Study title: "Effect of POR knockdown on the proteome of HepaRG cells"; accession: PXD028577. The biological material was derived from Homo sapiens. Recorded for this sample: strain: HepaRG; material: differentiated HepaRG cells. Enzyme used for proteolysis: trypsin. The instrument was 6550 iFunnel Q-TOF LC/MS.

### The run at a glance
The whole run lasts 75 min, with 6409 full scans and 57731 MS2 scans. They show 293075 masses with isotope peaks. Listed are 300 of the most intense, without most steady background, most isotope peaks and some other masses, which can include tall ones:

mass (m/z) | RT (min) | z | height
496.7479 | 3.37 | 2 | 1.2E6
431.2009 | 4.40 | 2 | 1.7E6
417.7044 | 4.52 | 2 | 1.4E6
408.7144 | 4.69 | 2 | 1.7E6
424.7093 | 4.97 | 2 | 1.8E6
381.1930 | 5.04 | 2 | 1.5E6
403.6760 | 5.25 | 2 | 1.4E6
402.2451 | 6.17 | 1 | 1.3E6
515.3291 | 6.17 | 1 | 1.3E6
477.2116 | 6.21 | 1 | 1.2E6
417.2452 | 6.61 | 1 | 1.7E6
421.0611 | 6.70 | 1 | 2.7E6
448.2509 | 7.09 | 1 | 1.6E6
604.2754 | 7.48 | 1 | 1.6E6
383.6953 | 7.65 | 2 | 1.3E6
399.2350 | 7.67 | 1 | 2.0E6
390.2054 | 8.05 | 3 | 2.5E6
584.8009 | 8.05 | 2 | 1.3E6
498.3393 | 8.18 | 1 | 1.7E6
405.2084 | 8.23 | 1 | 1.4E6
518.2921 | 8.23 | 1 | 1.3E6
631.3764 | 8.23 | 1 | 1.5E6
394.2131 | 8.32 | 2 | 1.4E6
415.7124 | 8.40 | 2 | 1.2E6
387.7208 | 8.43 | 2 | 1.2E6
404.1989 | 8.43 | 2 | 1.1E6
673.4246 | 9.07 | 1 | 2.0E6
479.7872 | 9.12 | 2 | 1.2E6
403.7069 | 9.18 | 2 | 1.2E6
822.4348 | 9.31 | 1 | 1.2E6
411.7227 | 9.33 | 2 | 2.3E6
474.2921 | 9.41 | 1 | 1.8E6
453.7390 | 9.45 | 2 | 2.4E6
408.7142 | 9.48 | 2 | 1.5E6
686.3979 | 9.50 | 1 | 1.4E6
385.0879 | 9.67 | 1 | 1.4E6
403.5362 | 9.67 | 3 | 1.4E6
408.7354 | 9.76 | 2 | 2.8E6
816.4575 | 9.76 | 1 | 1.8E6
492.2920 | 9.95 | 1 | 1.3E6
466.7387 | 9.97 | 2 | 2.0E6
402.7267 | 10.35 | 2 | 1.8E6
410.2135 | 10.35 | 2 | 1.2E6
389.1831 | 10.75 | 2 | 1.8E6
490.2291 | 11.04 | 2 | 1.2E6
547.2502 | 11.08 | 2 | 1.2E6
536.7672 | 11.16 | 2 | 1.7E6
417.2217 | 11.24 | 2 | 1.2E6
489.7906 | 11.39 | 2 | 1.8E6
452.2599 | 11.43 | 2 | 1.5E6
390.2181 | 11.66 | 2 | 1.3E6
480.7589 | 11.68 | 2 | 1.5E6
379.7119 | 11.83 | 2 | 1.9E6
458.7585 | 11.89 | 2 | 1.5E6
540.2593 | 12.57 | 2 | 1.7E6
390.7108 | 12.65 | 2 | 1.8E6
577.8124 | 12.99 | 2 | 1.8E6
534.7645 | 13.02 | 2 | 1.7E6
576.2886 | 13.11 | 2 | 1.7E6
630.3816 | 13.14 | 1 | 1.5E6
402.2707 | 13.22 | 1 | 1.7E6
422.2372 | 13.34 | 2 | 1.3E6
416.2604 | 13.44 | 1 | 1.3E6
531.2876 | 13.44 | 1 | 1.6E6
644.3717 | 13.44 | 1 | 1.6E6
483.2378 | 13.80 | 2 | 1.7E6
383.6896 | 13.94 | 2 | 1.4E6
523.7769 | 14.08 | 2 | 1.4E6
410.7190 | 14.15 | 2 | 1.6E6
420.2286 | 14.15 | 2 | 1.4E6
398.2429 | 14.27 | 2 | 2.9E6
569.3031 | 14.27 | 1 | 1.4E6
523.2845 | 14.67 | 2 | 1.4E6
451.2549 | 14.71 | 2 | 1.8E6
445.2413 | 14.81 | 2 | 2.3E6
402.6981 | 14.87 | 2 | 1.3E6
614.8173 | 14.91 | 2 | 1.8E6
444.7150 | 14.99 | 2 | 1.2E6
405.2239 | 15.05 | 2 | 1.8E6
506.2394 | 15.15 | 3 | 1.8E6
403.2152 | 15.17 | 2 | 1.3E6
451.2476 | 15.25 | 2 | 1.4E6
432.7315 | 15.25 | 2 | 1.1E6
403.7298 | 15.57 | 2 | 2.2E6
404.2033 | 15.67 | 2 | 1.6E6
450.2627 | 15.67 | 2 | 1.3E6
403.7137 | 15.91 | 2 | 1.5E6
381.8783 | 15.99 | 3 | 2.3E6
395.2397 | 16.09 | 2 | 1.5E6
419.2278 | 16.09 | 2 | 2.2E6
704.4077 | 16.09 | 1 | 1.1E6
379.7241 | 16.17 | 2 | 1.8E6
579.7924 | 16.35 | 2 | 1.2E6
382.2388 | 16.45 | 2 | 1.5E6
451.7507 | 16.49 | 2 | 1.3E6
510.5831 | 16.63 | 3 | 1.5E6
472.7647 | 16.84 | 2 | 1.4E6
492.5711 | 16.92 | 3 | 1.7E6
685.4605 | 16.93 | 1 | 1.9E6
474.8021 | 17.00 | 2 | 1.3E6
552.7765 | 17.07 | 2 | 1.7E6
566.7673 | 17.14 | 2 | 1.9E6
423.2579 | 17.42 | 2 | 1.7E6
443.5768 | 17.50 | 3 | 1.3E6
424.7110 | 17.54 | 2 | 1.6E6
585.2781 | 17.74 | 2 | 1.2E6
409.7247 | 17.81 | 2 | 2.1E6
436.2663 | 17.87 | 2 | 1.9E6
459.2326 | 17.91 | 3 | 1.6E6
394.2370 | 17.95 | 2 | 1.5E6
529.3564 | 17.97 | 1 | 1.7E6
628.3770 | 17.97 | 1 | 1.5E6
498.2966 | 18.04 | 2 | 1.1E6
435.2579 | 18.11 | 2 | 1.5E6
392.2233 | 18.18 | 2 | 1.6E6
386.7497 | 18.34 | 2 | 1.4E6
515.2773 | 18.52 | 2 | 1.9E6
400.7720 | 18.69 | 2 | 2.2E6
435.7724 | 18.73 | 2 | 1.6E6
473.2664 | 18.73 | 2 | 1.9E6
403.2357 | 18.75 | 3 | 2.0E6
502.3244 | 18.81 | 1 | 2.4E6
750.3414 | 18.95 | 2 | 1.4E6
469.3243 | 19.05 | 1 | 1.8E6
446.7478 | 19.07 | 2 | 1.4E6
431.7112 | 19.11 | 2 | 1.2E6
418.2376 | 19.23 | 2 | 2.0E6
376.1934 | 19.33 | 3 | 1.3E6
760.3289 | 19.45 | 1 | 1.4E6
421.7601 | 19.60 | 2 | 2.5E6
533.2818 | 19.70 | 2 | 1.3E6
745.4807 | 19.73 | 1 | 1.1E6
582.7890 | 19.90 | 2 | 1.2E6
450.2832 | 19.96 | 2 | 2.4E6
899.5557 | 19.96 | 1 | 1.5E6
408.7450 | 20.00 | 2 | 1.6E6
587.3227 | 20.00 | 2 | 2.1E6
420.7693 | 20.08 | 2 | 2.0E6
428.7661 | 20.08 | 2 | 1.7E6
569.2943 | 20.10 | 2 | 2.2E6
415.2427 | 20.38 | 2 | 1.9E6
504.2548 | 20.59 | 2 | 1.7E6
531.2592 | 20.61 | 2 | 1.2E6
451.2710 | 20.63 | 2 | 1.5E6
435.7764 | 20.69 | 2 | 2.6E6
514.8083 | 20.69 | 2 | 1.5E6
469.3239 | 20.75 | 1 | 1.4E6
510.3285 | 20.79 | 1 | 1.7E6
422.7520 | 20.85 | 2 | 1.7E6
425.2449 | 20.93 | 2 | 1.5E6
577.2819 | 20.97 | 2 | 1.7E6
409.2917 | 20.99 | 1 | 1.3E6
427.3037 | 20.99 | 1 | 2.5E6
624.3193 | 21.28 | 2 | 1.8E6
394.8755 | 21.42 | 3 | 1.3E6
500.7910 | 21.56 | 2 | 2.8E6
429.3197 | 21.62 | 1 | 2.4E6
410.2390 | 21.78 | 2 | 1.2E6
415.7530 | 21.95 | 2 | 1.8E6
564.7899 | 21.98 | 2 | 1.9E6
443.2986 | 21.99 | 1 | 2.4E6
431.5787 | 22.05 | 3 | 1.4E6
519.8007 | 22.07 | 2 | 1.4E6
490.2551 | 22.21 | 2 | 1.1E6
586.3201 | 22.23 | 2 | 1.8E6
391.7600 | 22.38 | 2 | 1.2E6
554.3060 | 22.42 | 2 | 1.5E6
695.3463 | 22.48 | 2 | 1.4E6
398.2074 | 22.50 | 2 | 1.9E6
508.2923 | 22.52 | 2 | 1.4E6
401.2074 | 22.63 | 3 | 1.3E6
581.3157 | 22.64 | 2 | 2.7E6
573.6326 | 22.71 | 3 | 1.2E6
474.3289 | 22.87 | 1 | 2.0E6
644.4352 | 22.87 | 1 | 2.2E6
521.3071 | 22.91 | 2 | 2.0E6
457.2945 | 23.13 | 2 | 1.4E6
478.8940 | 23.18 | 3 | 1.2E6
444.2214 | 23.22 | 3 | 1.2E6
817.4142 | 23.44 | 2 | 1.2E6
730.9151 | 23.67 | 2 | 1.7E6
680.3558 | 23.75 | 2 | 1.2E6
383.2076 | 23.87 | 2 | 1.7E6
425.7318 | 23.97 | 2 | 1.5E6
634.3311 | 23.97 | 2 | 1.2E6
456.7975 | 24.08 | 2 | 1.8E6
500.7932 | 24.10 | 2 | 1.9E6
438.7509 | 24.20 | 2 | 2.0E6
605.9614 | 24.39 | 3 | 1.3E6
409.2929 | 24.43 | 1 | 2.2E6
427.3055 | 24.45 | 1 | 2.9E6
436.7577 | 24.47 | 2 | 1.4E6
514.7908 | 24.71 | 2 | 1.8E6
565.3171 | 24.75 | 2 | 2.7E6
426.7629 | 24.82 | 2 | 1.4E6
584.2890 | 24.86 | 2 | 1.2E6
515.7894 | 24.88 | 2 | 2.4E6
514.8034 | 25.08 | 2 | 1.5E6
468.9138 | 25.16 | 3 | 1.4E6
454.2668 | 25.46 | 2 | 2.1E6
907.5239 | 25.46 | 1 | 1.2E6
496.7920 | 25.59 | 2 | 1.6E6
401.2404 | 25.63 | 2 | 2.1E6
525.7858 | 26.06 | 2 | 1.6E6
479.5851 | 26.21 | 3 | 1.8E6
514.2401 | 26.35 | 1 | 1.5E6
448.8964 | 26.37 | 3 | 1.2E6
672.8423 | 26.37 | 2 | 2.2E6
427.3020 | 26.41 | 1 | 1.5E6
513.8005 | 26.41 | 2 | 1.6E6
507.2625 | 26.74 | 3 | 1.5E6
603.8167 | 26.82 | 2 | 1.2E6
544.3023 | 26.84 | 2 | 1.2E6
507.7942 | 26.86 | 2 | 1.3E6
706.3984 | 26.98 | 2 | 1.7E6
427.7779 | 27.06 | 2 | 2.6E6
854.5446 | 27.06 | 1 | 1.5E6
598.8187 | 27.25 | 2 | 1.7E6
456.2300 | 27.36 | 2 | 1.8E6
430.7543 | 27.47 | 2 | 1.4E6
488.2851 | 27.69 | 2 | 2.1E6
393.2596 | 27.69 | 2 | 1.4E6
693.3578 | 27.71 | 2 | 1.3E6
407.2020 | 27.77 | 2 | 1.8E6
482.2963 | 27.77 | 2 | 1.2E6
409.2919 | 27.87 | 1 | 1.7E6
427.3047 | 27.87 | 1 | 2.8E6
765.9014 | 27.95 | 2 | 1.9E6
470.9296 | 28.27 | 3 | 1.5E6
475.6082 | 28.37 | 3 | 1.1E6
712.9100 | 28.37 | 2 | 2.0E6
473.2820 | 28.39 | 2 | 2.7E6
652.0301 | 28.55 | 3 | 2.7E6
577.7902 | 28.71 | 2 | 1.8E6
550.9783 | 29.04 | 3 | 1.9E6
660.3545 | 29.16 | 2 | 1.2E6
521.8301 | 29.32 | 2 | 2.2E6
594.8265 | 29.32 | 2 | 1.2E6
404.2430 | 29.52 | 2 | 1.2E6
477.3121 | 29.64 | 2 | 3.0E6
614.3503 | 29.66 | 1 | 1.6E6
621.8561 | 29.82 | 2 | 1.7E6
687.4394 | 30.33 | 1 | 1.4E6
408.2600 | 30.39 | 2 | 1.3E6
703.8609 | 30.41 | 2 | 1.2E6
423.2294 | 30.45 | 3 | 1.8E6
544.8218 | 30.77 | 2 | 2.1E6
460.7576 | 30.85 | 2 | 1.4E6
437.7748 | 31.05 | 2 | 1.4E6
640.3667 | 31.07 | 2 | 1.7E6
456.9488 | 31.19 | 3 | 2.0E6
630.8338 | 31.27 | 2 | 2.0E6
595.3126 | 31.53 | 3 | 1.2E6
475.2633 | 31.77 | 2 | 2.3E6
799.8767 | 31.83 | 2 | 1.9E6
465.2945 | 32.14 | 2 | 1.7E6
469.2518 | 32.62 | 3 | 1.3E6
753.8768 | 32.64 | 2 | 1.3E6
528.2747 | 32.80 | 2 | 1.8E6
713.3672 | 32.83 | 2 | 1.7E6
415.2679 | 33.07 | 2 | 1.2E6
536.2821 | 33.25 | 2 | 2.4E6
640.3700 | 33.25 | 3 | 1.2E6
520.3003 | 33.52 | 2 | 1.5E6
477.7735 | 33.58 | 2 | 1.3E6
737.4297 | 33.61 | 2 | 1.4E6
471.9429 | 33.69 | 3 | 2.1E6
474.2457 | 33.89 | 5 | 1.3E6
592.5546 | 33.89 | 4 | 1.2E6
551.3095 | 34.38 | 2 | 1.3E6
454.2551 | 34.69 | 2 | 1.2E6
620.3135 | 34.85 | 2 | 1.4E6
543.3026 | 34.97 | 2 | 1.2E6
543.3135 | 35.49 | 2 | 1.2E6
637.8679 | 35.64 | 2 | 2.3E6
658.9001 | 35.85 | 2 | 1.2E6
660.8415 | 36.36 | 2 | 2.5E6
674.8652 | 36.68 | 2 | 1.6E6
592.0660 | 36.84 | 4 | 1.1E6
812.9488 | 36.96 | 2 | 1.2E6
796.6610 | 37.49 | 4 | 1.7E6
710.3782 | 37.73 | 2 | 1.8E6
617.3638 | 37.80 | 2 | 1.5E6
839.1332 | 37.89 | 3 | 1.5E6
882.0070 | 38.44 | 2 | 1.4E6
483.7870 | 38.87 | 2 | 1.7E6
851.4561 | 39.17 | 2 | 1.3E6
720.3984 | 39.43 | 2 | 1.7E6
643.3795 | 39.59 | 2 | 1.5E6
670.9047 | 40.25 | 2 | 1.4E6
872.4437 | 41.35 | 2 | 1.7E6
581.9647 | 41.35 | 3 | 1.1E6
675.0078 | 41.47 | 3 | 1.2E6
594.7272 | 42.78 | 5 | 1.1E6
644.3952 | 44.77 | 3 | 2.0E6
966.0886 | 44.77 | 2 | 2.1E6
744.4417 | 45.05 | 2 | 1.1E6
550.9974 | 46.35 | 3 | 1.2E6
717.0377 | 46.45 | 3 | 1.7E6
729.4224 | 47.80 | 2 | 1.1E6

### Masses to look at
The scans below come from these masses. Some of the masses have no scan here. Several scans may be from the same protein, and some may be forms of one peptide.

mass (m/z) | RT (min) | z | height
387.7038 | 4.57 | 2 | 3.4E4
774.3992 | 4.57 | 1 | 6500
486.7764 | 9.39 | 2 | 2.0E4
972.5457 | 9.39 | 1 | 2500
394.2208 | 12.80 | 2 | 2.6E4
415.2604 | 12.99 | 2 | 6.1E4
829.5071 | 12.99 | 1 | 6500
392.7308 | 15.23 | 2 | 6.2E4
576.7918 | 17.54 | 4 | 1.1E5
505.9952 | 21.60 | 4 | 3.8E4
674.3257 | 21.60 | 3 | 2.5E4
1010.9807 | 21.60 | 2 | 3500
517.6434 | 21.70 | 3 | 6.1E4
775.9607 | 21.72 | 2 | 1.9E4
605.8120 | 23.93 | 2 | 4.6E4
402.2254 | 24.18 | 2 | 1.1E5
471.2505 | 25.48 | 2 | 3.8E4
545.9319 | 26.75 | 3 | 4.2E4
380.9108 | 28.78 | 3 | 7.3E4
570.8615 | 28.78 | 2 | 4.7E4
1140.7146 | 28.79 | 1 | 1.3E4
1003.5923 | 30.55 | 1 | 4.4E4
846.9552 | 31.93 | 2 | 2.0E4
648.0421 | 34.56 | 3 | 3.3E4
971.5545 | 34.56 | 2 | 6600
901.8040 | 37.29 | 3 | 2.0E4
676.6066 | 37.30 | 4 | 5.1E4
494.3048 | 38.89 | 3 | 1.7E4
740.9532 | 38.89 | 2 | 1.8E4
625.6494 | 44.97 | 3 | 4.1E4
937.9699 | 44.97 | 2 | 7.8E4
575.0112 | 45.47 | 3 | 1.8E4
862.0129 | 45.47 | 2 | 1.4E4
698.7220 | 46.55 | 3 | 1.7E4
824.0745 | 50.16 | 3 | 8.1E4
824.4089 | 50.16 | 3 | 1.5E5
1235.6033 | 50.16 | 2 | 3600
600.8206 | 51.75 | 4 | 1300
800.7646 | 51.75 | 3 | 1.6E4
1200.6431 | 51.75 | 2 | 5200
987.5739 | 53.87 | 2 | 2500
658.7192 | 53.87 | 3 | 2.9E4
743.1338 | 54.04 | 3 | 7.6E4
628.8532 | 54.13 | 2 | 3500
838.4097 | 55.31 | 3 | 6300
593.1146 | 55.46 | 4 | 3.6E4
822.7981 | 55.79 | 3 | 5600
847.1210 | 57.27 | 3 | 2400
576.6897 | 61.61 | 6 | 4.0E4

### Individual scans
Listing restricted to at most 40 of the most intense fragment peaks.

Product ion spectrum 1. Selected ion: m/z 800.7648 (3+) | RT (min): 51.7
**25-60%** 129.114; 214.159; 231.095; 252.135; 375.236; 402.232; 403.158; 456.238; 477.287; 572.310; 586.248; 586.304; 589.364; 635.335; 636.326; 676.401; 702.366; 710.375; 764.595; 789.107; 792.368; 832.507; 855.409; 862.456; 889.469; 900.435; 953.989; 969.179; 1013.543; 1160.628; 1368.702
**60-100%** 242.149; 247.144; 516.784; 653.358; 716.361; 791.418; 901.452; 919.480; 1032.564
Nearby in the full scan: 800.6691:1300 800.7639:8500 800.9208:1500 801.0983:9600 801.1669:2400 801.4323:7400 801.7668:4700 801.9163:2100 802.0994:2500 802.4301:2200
Best match: QLTEMLPSILNQLGADSLTSLR
Match confidence: 0.99
Peak identities: y3+ (375.236), y5+ (589.364), y6+ (676.401), y7+ (791.418), y8+ (862.456), y9+ (919.480), y10+ (1032.564), y10++ (516.784), y11+ (1160.628), b2+ (242.149), b6+ (716.361), b8+ (900.435), b9+ (1013.543), b12+ (1368.702), y11-NH3++ (572.310), b5-NH3+ (586.248), a2+ (214.159), int. TE (231.095), int. PSILNQ (653.358), imm. R (129.114)

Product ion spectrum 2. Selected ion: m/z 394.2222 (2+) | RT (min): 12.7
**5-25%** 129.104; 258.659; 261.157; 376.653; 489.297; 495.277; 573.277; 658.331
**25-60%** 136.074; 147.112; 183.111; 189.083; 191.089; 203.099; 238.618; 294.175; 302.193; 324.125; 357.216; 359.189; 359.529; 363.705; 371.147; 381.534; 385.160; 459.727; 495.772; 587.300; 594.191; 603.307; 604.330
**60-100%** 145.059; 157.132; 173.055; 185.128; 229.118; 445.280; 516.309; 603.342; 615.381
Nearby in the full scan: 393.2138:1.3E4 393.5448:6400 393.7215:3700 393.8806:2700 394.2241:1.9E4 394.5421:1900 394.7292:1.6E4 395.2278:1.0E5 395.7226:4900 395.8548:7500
Best match: [Carbamyl]-EVAAQVK
Match confidence: 0.90
Peak identities: y1+ (147.112), y4+ (445.280), y5+ (516.309), y5++ (258.659), y6+ (615.381), b1+ (173.055), y3-NH3+ (357.216), a1+ (145.059)

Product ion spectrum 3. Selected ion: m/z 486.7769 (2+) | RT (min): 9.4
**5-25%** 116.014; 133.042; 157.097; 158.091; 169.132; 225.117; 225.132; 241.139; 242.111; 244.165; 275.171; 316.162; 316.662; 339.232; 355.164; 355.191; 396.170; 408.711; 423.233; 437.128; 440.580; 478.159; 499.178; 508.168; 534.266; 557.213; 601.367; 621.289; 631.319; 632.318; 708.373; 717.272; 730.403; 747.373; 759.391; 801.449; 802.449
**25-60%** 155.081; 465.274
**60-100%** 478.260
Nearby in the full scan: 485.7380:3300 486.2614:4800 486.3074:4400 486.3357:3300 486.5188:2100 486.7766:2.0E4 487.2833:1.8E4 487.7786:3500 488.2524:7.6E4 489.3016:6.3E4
Best match: KNEAELLR
Match confidence: 0.90
Peak identities: y5+ (601.367), y6+ (730.403), y1-NH3+ (158.091), b2-H2O+ (225.132), b3-NH3+ (355.164), precursor-NH3++ (478.260)

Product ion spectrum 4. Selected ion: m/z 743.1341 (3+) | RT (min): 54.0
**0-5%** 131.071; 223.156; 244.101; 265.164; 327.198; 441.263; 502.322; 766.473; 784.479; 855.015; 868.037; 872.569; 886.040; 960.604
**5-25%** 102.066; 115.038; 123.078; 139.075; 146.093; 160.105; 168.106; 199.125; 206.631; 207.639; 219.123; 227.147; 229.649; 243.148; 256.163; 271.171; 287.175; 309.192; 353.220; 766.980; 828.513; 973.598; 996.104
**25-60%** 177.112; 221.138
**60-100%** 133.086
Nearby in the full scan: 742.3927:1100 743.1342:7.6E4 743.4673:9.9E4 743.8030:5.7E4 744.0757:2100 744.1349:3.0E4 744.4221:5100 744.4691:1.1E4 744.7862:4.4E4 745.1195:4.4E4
Best match: not identified

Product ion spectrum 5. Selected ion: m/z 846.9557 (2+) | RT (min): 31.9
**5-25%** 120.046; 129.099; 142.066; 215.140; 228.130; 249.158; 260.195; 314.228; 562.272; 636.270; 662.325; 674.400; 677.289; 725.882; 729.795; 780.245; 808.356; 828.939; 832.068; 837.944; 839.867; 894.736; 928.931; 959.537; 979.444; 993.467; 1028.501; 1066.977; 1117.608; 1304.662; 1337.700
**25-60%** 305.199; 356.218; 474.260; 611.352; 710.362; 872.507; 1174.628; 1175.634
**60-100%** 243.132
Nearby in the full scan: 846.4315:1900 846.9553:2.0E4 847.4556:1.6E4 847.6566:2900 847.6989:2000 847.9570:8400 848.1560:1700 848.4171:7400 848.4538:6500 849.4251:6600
Best match: ELLYGGTSPTAETILK
Match confidence: 0.99
Peak identities: y2+ (260.195), y6+ (674.400), y8+ (872.507), y9+ (959.537), y11+ (1117.608), y12+ (1174.628), y13+ (1337.700), y14++ (725.882), b2+ (243.132), b3+ (356.218), a2+ (215.140), precursor-H2O++ (837.944), y12+ iso1 (1175.634)

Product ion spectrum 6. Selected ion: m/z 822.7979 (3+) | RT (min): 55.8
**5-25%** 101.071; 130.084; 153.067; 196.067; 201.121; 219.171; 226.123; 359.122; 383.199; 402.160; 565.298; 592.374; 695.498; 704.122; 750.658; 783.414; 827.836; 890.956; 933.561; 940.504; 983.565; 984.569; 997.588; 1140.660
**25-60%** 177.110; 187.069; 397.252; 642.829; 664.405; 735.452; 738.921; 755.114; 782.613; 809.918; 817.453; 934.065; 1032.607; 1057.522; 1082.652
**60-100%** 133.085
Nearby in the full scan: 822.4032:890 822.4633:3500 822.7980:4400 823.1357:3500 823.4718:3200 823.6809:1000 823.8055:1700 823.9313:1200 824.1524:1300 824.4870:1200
Best match: ADSQAQLLLSTVVGVFTAPGLHLK selected as M+1
Match confidence: 0.75
Peak identities: y3+ (397.252), y6+ (664.405), y7+ (735.452), y9+ (983.565), y10+ (1082.652), y20++ (1032.607), b2+ (187.069), b4+ (402.160), b9+ (940.504), y1-NH3+ (130.084), imm. Q (101.071), y9+ iso1 (984.569)

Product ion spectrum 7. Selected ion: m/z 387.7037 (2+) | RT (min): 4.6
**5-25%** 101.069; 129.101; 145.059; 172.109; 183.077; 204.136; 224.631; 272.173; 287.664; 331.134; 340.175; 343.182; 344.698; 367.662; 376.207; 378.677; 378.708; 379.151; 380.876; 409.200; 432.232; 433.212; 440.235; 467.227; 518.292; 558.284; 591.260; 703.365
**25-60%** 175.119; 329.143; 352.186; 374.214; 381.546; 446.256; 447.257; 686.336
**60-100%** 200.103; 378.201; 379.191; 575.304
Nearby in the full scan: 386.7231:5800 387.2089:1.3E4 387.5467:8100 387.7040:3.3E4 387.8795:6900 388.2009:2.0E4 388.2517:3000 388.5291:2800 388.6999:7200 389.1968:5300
Best match: AQELEGK
Match confidence: 0.90
Peak identities: y2+ (204.136), y4+ (446.256), y5+ (575.304), y6+ (703.365), y6++ (352.186), b2+ (200.103), b3+ (329.143), y1-H2O+ (129.101), y5-NH3+ (558.284), y6-NH3+ (686.336), y6-H2O++ (343.182), b2-NH3+ (183.077), a2+ (172.109), precursor-NH3++ (379.191)

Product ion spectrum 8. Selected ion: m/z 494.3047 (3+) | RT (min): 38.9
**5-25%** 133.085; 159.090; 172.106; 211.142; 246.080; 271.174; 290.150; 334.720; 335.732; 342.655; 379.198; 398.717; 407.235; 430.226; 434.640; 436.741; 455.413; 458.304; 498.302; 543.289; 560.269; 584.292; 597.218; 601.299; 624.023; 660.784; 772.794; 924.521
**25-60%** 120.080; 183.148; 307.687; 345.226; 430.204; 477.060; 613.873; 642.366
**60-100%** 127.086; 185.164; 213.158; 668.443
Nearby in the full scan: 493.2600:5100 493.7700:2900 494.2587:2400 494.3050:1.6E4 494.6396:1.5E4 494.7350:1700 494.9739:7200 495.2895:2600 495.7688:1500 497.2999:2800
Best match: LVSGWVK[Carbamyl]PIIIGR
Match confidence: 0.90
Peak identities: y3+ (345.226), y4+ (458.304), y6+ (668.443), y6++ (334.720), b2+ (213.158), b5+ (543.289), b6+ (642.366), b7++ (407.235), b7-NH3++ (398.717), a2+ (185.164), int. VSGW (430.204), imm. W (159.090)

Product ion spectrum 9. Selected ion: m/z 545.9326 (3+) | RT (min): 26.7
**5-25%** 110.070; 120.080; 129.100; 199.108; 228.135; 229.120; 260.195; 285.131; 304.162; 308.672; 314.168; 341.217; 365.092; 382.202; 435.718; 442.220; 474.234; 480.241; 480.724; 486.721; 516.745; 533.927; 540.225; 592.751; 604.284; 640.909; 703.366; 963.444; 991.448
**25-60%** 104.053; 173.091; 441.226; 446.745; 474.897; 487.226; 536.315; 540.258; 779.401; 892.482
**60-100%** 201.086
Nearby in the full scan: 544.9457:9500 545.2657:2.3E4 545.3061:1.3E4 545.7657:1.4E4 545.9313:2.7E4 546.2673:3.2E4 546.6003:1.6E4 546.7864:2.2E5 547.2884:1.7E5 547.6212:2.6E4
Best match: DDLGDDLLQDFIEK
Match confidence: 0.90
Peak identities: y4+ (536.315), y6+ (779.401), y7+ (892.482), y7++ (446.745), y12++ (703.366), precursor-NH3+++ (540.258), imm. F (120.080)

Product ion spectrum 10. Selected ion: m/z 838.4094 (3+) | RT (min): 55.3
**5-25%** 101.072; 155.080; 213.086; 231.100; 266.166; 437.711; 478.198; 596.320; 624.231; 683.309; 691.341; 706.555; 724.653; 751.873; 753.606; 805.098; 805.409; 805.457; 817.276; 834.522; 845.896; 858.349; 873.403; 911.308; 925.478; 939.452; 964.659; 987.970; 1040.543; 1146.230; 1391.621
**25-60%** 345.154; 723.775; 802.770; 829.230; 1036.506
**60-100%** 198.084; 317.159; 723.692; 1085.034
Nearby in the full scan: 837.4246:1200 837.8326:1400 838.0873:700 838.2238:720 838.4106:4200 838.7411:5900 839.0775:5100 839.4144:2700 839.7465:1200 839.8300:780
Best match: [Carbamyl]-GPFPPVWNPITYLDHNNFWR
Match confidence: 0.40
Peak identities: y6+ (873.403), y10++ (683.309), y15++ (987.970), y16++ (1036.506), y17++ (1085.034), b2+ (198.084), b3+ (345.154), a3+ (317.159)

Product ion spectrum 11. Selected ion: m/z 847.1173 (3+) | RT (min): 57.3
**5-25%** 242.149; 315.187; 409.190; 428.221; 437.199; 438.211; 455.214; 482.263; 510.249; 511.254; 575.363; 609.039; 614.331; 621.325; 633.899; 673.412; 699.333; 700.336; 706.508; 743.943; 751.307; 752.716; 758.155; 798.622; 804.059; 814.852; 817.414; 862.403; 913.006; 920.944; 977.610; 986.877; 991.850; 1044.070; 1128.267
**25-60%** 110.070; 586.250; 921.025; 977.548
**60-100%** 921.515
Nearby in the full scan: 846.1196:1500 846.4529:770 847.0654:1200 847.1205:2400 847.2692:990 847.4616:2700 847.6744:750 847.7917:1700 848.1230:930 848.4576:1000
Best match: none found

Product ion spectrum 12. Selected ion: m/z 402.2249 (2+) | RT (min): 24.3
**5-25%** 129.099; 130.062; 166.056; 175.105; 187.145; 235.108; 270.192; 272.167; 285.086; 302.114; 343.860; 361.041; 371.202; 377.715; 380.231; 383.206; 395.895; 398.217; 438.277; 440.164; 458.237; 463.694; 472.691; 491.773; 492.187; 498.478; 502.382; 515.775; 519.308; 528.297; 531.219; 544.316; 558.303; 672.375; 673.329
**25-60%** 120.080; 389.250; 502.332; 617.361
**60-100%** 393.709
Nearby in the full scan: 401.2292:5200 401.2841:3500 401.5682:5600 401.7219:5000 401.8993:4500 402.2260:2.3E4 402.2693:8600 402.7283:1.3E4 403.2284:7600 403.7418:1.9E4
Best match: M[Oxidation]GPLTIR
Match confidence: 0.80
Peak identities: y3+ (389.250), y4+ (502.332), b3+ (302.114), y2-H2O+ (270.192), precursor-NH3++ (393.709)

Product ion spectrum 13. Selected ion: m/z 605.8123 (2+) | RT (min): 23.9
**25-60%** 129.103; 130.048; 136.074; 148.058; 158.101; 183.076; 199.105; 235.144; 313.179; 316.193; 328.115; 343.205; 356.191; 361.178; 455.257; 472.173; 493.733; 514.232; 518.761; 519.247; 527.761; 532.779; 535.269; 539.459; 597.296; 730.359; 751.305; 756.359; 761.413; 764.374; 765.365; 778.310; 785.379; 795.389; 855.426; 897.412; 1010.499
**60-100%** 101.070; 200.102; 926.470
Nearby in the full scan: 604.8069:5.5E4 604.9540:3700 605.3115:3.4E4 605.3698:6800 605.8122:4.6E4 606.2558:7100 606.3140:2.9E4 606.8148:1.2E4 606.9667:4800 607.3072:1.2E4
Best match: [Carbamyl]-LQAVTDDHIR
Match confidence: 0.90
Peak identities: y6+ (756.359), y7+ (855.426), y8+ (926.470), y9++ (527.761), b3+ (356.191), b4+ (455.257), b9++ (518.761), y9-NH3++ (519.247), a1+ (129.103), precursor-NH3++ (597.296), imm. Q (101.070)

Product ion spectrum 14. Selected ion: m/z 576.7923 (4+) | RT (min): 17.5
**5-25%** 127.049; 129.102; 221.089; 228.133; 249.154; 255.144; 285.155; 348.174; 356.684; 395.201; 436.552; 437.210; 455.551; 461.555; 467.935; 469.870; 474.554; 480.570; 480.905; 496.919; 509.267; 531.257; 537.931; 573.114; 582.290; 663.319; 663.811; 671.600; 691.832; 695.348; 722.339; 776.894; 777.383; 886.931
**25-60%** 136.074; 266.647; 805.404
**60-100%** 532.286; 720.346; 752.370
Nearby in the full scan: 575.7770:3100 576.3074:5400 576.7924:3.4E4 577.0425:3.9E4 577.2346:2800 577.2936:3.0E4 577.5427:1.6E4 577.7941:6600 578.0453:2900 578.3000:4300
Best match: unidentified

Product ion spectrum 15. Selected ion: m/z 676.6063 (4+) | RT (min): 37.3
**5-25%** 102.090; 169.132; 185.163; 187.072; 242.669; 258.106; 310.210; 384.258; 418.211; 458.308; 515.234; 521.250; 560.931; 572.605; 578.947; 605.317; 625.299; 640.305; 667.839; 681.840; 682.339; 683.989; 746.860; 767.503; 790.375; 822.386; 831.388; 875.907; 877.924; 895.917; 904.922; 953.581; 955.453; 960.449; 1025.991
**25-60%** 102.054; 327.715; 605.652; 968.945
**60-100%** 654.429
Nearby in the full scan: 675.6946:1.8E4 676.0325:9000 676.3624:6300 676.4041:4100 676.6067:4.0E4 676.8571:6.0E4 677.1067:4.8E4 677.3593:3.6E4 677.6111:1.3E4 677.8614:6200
Best match: KTFSHELSDFGLESTAGEIPVVAIR
Match confidence: 0.90
Peak identities: y4+ (458.308), y6+ (654.429), y6++ (327.715), y7+ (767.503), y7++ (384.258), y9+ (953.581), b11++ (625.299), b12++ (681.840), b16++ (875.907), b18++ (968.945), b19+++ (683.989), b15-H2O++ (831.388), b17-NH3++ (895.917), b18-NH3++ (960.449), int. GE (187.072), int. AGE (258.106), int. IPV (310.210), imm. E (102.054), b12++ iso1 (682.339)

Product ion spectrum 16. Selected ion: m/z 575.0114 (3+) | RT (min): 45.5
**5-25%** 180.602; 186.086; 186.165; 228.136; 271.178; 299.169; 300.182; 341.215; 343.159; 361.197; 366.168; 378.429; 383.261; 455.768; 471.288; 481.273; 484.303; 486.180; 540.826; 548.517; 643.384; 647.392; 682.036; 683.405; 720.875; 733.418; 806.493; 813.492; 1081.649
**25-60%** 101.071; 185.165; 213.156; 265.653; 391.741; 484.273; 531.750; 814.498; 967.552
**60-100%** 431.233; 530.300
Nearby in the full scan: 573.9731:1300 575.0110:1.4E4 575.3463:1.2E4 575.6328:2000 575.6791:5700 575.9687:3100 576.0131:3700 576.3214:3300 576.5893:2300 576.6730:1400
Best match: VLSALQAVQGLLVAQGR
Match confidence: 0.99
Peak identities: y3++ (180.602), y4+ (431.233), y5+ (530.300), y5++ (265.653), y6+ (643.384), y8+ (813.492), b2+ (213.156), b5+ (484.303), b7+ (683.405), b10+ (967.552), a2+ (185.165), int. QG (186.086), int. QAV (299.169), int. GLLV (383.261), imm. Q (101.071)

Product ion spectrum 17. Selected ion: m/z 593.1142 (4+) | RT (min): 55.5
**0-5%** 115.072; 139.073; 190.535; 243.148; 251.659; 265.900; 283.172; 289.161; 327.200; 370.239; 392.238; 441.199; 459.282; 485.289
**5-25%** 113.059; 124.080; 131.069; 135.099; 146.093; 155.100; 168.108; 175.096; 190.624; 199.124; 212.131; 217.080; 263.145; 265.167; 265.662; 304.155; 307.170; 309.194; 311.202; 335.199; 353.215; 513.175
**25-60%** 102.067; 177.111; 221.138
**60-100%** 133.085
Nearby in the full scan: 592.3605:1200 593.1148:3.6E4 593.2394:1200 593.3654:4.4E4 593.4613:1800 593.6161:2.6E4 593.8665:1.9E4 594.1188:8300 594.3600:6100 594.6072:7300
Best match: not identified

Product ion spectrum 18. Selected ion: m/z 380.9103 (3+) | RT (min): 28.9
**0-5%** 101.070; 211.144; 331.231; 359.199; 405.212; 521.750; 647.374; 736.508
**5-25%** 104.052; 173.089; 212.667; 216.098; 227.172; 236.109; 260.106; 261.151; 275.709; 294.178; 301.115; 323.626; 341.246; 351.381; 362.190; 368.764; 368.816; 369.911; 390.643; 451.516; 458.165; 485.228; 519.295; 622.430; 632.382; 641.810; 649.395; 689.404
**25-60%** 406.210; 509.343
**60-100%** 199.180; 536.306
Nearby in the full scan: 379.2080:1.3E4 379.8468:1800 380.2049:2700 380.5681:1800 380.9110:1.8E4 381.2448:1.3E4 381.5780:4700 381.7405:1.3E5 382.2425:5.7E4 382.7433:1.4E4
Best match: KPIIGILMQK
Match confidence: 0.90
Peak identities: y3+ (406.210), y4+ (519.295), y5+ (632.382), y6+ (689.404), b5+ (509.343), b6+ (622.430), imm. Q (101.070), imm. M (104.052)

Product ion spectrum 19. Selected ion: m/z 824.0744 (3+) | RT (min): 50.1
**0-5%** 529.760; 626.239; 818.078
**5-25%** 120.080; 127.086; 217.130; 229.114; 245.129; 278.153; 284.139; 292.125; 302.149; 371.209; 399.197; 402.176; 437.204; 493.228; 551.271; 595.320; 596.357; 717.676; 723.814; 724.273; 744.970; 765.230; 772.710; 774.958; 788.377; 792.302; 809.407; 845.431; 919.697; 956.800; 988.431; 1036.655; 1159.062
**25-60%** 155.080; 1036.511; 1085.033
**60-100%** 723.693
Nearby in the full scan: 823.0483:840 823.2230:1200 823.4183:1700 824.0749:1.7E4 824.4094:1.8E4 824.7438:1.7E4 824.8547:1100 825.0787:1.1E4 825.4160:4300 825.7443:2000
Best match: GPFPPVWNPITYLDHNNFWR
Match confidence: 0.90
Peak identities: y6++ (437.204), y7+ (988.431), y8++ (551.271), y12++ (788.377), y16++ (1036.511), y17++ (1085.033), y17+++ (723.693), y18+++ (772.710), b2+ (155.080), b3+ (302.149), b4+ (399.197), b6+ (595.320), b3-H2O+ (284.139), a2+ (127.086), precursor-H2O+++ (818.078), int. PF-CO (217.130), int. PF (245.129), int. TYLD (493.228), imm. F (120.080)

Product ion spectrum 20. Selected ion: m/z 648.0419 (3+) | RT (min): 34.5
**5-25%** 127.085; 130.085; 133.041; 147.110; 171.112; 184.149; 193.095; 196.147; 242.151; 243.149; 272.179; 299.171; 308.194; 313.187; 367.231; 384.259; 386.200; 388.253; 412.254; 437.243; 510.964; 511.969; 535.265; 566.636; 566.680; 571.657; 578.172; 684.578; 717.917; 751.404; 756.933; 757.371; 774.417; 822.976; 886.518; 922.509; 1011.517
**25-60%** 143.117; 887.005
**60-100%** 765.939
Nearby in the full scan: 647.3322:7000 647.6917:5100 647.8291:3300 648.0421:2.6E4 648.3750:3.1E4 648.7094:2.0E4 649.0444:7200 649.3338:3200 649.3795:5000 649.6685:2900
Best match: VAAGLPPILVHTDAAQALGK
Match confidence: 0.90
Peak identities: y1+ (147.110), y4+ (388.253), y10+ (1011.517), y15++ (765.939), y18++ (886.518), b2+ (171.112), b3+ (242.151), b4+ (299.171), b5+ (412.254), y1-NH3+ (130.085), y15-H2O++ (756.933), a2+ (143.117), a5+ (384.259), int. LPP (308.194), int. QAL (313.187)

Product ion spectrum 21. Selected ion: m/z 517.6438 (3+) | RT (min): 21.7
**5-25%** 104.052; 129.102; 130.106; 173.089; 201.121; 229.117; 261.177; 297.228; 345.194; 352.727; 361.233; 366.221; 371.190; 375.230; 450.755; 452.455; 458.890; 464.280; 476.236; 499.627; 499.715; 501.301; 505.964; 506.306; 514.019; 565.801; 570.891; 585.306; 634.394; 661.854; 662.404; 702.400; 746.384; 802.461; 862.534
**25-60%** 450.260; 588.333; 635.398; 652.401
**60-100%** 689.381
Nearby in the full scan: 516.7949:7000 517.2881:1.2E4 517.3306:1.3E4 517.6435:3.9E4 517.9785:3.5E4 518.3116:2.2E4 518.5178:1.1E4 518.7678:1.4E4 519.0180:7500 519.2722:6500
Best match: EVVKPVPITSPAVSK
Match confidence: 0.90
Peak identities: y5+ (501.301), y6+ (588.333), y7+ (689.381), y7++ (345.194), y8+ (802.461), y9++ (450.260), b2+ (229.117), b6+ (652.401), b7++ (375.230), b8+ (862.534), y1-H2O+ (129.102), b6-H2O+ (634.394), b7-H2O++ (366.221), a2+ (201.121)

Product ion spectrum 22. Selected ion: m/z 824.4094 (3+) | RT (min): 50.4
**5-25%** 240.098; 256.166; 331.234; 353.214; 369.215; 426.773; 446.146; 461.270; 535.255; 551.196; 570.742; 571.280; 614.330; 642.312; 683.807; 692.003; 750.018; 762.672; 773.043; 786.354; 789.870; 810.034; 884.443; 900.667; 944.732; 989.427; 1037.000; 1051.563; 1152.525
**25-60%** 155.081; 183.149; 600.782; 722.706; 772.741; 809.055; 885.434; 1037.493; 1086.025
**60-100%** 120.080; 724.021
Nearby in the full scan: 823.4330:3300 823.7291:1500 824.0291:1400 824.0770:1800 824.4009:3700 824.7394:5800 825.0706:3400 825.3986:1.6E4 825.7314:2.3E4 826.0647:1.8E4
Best match: GPFPPVWNPITYLDHN[Deamidated]NFWR
Match confidence: 0.15
Not ruled out: GPFPPVWNPITYLDHNN[Deamidated]FWR, probability 0.15
Peak identities for the leading candidate: y7+ (989.427), y10++ (683.807), y16++ (1037.000), y17+++ (724.021), y18+++ (773.043), b2+ (155.081), imm. F (120.080), y16++ iso1 (1037.493)

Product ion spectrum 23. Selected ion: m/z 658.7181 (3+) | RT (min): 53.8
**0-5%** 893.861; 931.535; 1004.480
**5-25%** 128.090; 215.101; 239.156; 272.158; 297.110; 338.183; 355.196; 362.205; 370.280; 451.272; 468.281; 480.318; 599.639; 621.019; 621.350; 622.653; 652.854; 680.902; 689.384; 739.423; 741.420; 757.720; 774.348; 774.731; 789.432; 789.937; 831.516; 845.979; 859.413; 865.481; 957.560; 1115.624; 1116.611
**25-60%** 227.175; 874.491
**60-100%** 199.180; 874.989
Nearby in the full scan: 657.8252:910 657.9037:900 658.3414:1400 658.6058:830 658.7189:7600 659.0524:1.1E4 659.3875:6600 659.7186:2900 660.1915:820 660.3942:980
Best match: LIGLTTIFSATALGFLAHK
Match confidence: 0.90
Peak identities: y9+ (957.560), y11+ (1115.624), y15++ (789.432), y16++ (845.979), y17++ (874.491), b2+ (227.175), y3-NH3+ (338.183), y4-NH3+ (451.272), y17-H2O++ (865.481), b5-H2O+ (480.318), a2+ (199.180), int. GLT (272.158), int. TIF (362.205), y17++ iso1 (874.989)

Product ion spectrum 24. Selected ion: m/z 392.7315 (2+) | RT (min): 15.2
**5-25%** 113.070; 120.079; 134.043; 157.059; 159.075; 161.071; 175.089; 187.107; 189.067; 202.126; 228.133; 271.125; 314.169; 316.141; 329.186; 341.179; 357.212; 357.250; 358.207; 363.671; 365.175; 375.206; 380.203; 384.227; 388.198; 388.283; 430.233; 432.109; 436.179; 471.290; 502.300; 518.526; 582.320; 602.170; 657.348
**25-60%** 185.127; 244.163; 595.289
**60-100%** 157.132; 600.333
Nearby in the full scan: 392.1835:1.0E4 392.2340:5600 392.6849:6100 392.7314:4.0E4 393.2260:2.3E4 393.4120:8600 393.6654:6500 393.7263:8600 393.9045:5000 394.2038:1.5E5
Best match: no confident match

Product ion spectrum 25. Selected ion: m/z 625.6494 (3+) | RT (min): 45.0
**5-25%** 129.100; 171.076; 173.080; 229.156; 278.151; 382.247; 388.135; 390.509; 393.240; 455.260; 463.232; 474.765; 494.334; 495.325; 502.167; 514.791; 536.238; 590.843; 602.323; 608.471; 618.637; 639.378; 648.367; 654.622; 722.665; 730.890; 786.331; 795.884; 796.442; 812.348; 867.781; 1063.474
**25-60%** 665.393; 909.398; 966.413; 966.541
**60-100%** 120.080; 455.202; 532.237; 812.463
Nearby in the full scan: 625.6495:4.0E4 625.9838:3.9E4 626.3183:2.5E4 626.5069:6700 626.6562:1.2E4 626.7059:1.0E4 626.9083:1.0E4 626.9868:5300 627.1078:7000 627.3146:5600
Best match: LPGLLGNFPGPFEEEMK
Match confidence: 0.98
Peak identities: y2+ (278.151), y4+ (536.238), y6+ (812.348), y7+ (909.398), y7++ (455.202), y8+ (966.413), y9+ (1063.474), y9++ (532.237), b5+ (494.334), b7+ (665.393), b8+ (812.463), b10+ (966.541), y14-NH3++ (795.884), b7-NH3+ (648.367), int. EEE (388.135), imm. F (120.080)

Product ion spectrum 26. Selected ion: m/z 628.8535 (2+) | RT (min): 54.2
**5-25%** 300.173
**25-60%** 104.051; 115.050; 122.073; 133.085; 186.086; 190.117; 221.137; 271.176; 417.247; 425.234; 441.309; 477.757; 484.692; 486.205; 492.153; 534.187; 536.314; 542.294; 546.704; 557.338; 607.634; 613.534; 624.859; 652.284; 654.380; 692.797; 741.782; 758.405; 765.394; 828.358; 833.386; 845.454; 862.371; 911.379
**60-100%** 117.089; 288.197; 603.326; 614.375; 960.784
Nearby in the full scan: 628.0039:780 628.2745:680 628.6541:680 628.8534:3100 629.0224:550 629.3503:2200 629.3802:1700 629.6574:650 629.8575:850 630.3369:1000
Best match: [Carbamyl]-AALLELWELR
Match confidence: 0.85
Peak identities: y2+ (288.197), y3+ (417.247), y4+ (603.326), y6+ (845.454), y8++ (536.314), b1+ (115.050), b2+ (186.086), b6+ (654.380), a3+ (271.176), int. LELW (542.294)

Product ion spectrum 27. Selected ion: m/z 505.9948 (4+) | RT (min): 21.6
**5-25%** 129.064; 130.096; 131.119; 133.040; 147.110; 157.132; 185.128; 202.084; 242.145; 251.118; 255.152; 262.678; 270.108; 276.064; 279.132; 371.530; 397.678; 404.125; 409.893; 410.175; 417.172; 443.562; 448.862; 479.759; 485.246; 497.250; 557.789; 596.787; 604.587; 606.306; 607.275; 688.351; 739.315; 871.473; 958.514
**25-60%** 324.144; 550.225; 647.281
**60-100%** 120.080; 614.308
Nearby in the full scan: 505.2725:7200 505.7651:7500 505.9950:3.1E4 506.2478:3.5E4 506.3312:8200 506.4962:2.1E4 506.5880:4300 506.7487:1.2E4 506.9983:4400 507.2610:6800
Best match: IQLEHHISPGDFPDC[Carbamidomethyl]QK
Match confidence: 0.99
Peak identities: y1+ (147.110), y4+ (550.225), y5+ (647.281), y5++ (324.144), y6++ (397.678), b2+ (242.145), b7+ (871.473), b8+ (958.514), b8++ (479.759), b10+++ (371.530), b11++ (614.308), int. PGD (270.108), int. DC[Carbamidomethyl] (276.064), int. DC[Carbamidomethyl]Q (404.125), int. PGDF (417.172), imm. F (120.080)

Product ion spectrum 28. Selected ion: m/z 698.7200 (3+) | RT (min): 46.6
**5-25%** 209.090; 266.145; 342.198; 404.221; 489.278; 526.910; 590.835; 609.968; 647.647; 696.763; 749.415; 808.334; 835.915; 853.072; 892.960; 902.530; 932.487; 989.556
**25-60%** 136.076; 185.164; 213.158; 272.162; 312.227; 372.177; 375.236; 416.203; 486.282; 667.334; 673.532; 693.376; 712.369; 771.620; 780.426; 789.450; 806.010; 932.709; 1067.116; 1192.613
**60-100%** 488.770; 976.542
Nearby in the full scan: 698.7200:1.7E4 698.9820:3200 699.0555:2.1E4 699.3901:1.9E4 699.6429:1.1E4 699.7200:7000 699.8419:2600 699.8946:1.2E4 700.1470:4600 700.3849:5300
Best match: VLVLGSGYISEPVLEYLSR
Match confidence: 0.99
Peak identities: y3+ (375.236), y5+ (667.334), y6+ (780.426), y8+ (976.542), y8++ (488.770), y10+ (1192.613), b2+ (213.158), b3+ (312.227), b8+ (789.450), b9+ (902.530), b10+ (989.556), y17-H2O++ (932.487), a2+ (185.164), int. VLE (342.198), imm. Y (136.076)

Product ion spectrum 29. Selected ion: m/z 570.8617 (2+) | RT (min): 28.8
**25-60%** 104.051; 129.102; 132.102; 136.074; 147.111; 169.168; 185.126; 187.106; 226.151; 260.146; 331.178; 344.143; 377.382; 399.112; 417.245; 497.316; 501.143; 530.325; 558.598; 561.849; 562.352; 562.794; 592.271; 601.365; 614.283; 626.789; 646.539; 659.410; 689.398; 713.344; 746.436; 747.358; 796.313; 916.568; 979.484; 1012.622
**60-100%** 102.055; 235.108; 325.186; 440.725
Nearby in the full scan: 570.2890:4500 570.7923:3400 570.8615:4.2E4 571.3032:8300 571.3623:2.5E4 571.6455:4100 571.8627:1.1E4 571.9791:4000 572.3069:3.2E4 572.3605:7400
Best match: KPIIGILMQK
Match confidence: 0.90
Peak identities: y1+ (147.111), y6+ (689.398), y9+ (1012.622), b2+ (226.151), y1-H2O+ (129.102), precursor-H2O++ (561.849), precursor-NH3++ (562.352), imm. M (104.051)

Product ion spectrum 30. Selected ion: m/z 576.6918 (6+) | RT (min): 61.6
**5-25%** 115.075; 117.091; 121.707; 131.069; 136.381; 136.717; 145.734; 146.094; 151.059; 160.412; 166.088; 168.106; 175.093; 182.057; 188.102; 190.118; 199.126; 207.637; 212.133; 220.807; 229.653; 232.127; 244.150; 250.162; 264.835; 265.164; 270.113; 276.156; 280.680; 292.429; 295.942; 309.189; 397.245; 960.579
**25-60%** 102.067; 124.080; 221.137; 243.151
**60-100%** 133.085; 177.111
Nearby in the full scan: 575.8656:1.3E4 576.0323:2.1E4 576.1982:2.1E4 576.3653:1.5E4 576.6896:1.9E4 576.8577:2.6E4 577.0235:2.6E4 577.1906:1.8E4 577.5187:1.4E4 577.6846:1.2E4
Best match: unknown

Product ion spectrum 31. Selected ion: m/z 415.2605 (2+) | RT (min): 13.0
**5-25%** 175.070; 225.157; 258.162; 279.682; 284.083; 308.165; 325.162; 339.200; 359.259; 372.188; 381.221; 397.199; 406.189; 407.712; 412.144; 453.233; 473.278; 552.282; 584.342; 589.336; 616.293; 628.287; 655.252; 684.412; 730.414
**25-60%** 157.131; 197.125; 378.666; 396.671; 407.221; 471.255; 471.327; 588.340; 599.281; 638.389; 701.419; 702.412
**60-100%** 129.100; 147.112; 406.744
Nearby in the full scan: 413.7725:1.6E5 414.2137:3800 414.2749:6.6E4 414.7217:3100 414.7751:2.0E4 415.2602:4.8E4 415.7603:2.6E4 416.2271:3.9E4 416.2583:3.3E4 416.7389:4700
Best match: KLNDLVK
Match confidence: 0.95
Peak identities: y1+ (147.112), y3+ (359.259), y5+ (588.340), y6+ (701.419), b4+ (471.255), b5+ (584.342), y1-H2O+ (129.100), b2-NH3+ (225.157), b3-NH3+ (339.200), precursor-NH3++ (406.744)

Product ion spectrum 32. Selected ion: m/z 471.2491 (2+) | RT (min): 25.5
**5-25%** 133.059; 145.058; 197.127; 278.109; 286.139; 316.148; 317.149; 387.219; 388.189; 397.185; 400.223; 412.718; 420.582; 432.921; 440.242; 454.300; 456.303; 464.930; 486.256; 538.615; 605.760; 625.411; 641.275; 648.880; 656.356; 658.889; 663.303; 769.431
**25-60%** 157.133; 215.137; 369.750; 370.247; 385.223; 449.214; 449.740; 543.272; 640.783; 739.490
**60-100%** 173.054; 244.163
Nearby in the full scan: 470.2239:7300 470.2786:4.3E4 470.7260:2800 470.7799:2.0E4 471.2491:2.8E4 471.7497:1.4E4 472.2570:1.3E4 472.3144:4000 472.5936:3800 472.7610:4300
Best match: no reliable match

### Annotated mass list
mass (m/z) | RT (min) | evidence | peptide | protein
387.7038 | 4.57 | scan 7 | AQELEGK | APOL2
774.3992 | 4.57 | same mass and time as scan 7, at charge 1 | AQELEGK | APOL2
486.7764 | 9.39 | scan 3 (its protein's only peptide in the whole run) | KNEAELLR | LZTS1 (rests on one peptide)
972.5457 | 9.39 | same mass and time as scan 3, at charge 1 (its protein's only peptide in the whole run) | KNEAELLR | LZTS1 (rests on one peptide)
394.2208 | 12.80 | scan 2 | [Carbamyl]-EVAAQVK | PARK7
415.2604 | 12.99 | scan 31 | KLNDLVK | EHD2
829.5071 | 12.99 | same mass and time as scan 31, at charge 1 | KLNDLVK | EHD2
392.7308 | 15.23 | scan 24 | unlabelled | -
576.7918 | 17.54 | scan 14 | unlabelled | -
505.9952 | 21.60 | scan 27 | IQLEHHISPGDFPDC[Carbamidomethyl]QK | EHD2
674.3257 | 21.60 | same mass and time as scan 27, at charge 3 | IQLEHHISPGDFPDC[Carbamidomethyl]QK | EHD2
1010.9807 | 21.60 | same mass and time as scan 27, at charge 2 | IQLEHHISPGDFPDC[Carbamidomethyl]QK | EHD2
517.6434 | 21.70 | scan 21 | EVVKPVPITSPAVSK | PDLIM5
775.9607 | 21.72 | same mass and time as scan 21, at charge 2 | EVVKPVPITSPAVSK | PDLIM5
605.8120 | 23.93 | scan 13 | [Carbamyl]-LQAVTDDHIR | BLVRB
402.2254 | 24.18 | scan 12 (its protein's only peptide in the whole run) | M[Oxidation]GPLTIR (uncertain) | ZNF257, if the peptide is right (rests on one peptide)
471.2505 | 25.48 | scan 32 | unlabelled | -
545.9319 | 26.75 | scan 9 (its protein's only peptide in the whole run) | DDLGDDLLQDFIEK | GIMAP8 (rests on one peptide)
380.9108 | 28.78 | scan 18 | KPIIGILMQK | GGH
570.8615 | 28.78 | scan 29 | KPIIGILMQK | GGH
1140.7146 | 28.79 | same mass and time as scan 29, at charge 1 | KPIIGILMQK | GGH
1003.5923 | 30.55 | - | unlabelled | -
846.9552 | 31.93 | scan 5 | ELLYGGTSPTAETILK | STAU1
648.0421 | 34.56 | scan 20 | VAAGLPPILVHTDAAQALGK | SCLY
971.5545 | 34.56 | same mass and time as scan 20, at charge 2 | VAAGLPPILVHTDAAQALGK | SCLY
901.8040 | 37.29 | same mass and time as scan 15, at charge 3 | KTFSHELSDFGLESTAGEIPVVAIR | PDIA3
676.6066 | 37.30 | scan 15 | KTFSHELSDFGLESTAGEIPVVAIR | PDIA3
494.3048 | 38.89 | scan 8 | LVSGWVK[Carbamyl]PIIIGR | IDH1
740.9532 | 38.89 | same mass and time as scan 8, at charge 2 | LVSGWVK[Carbamyl]PIIIGR | IDH1
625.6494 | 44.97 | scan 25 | LPGLLGNFPGPFEEEMK | ASAH1
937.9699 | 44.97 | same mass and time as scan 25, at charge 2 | LPGLLGNFPGPFEEEMK | ASAH1
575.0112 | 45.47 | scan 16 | VLSALQAVQGLLVAQGR | AGT
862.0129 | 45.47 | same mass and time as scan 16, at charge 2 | VLSALQAVQGLLVAQGR | AGT
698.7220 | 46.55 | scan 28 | VLVLGSGYISEPVLEYLSR | AASS
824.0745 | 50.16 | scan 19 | GPFPPVWNPITYLDHNNFWR | MAOB
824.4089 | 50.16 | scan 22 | GPFPPVWNPITYLDHN[Deamidated]NFWR (only a guess) | MAOB, if the peptide is right
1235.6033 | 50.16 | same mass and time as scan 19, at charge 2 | GPFPPVWNPITYLDHNNFWR | MAOB
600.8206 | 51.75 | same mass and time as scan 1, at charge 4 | QLTEMLPSILNQLGADSLTSLR | BTF3
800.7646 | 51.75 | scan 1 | QLTEMLPSILNQLGADSLTSLR | BTF3
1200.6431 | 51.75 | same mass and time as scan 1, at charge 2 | QLTEMLPSILNQLGADSLTSLR | BTF3
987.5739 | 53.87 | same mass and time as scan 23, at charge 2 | LIGLTTIFSATALGFLAHK | MAOB
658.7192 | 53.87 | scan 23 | LIGLTTIFSATALGFLAHK | MAOB
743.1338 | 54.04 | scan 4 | unlabelled | -
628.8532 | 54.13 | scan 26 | [Carbamyl]-AALLELWELR | SPTAN1
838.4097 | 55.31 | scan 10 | [Carbamyl]-GPFPPVWNPITYLDHNNFWR (only a guess) | MAOB, if the peptide is right
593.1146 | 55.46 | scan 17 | unlabelled | -
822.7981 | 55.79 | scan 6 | ADSQAQLLLSTVVGVFTAPGLHLK selected as M+1 (uncertain) | AGT, if the peptide is right
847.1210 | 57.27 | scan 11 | unlabelled | -
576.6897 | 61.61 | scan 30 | unlabelled | -

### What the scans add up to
- Scans 19 and 23: 2 peptides of Amine oxidase [flavin-containing] B (MAOB, P27338). These scans cover residues 101-120 and 495-513 of its 520 residues. Scans 10 and 22 may belong here too.
- Scans 27 and 31: 2 peptides of EH domain-containing protein 2 (EHD2, Q9NZN4). These scans cover residues 293-299 and 342-358 of its 543 residues.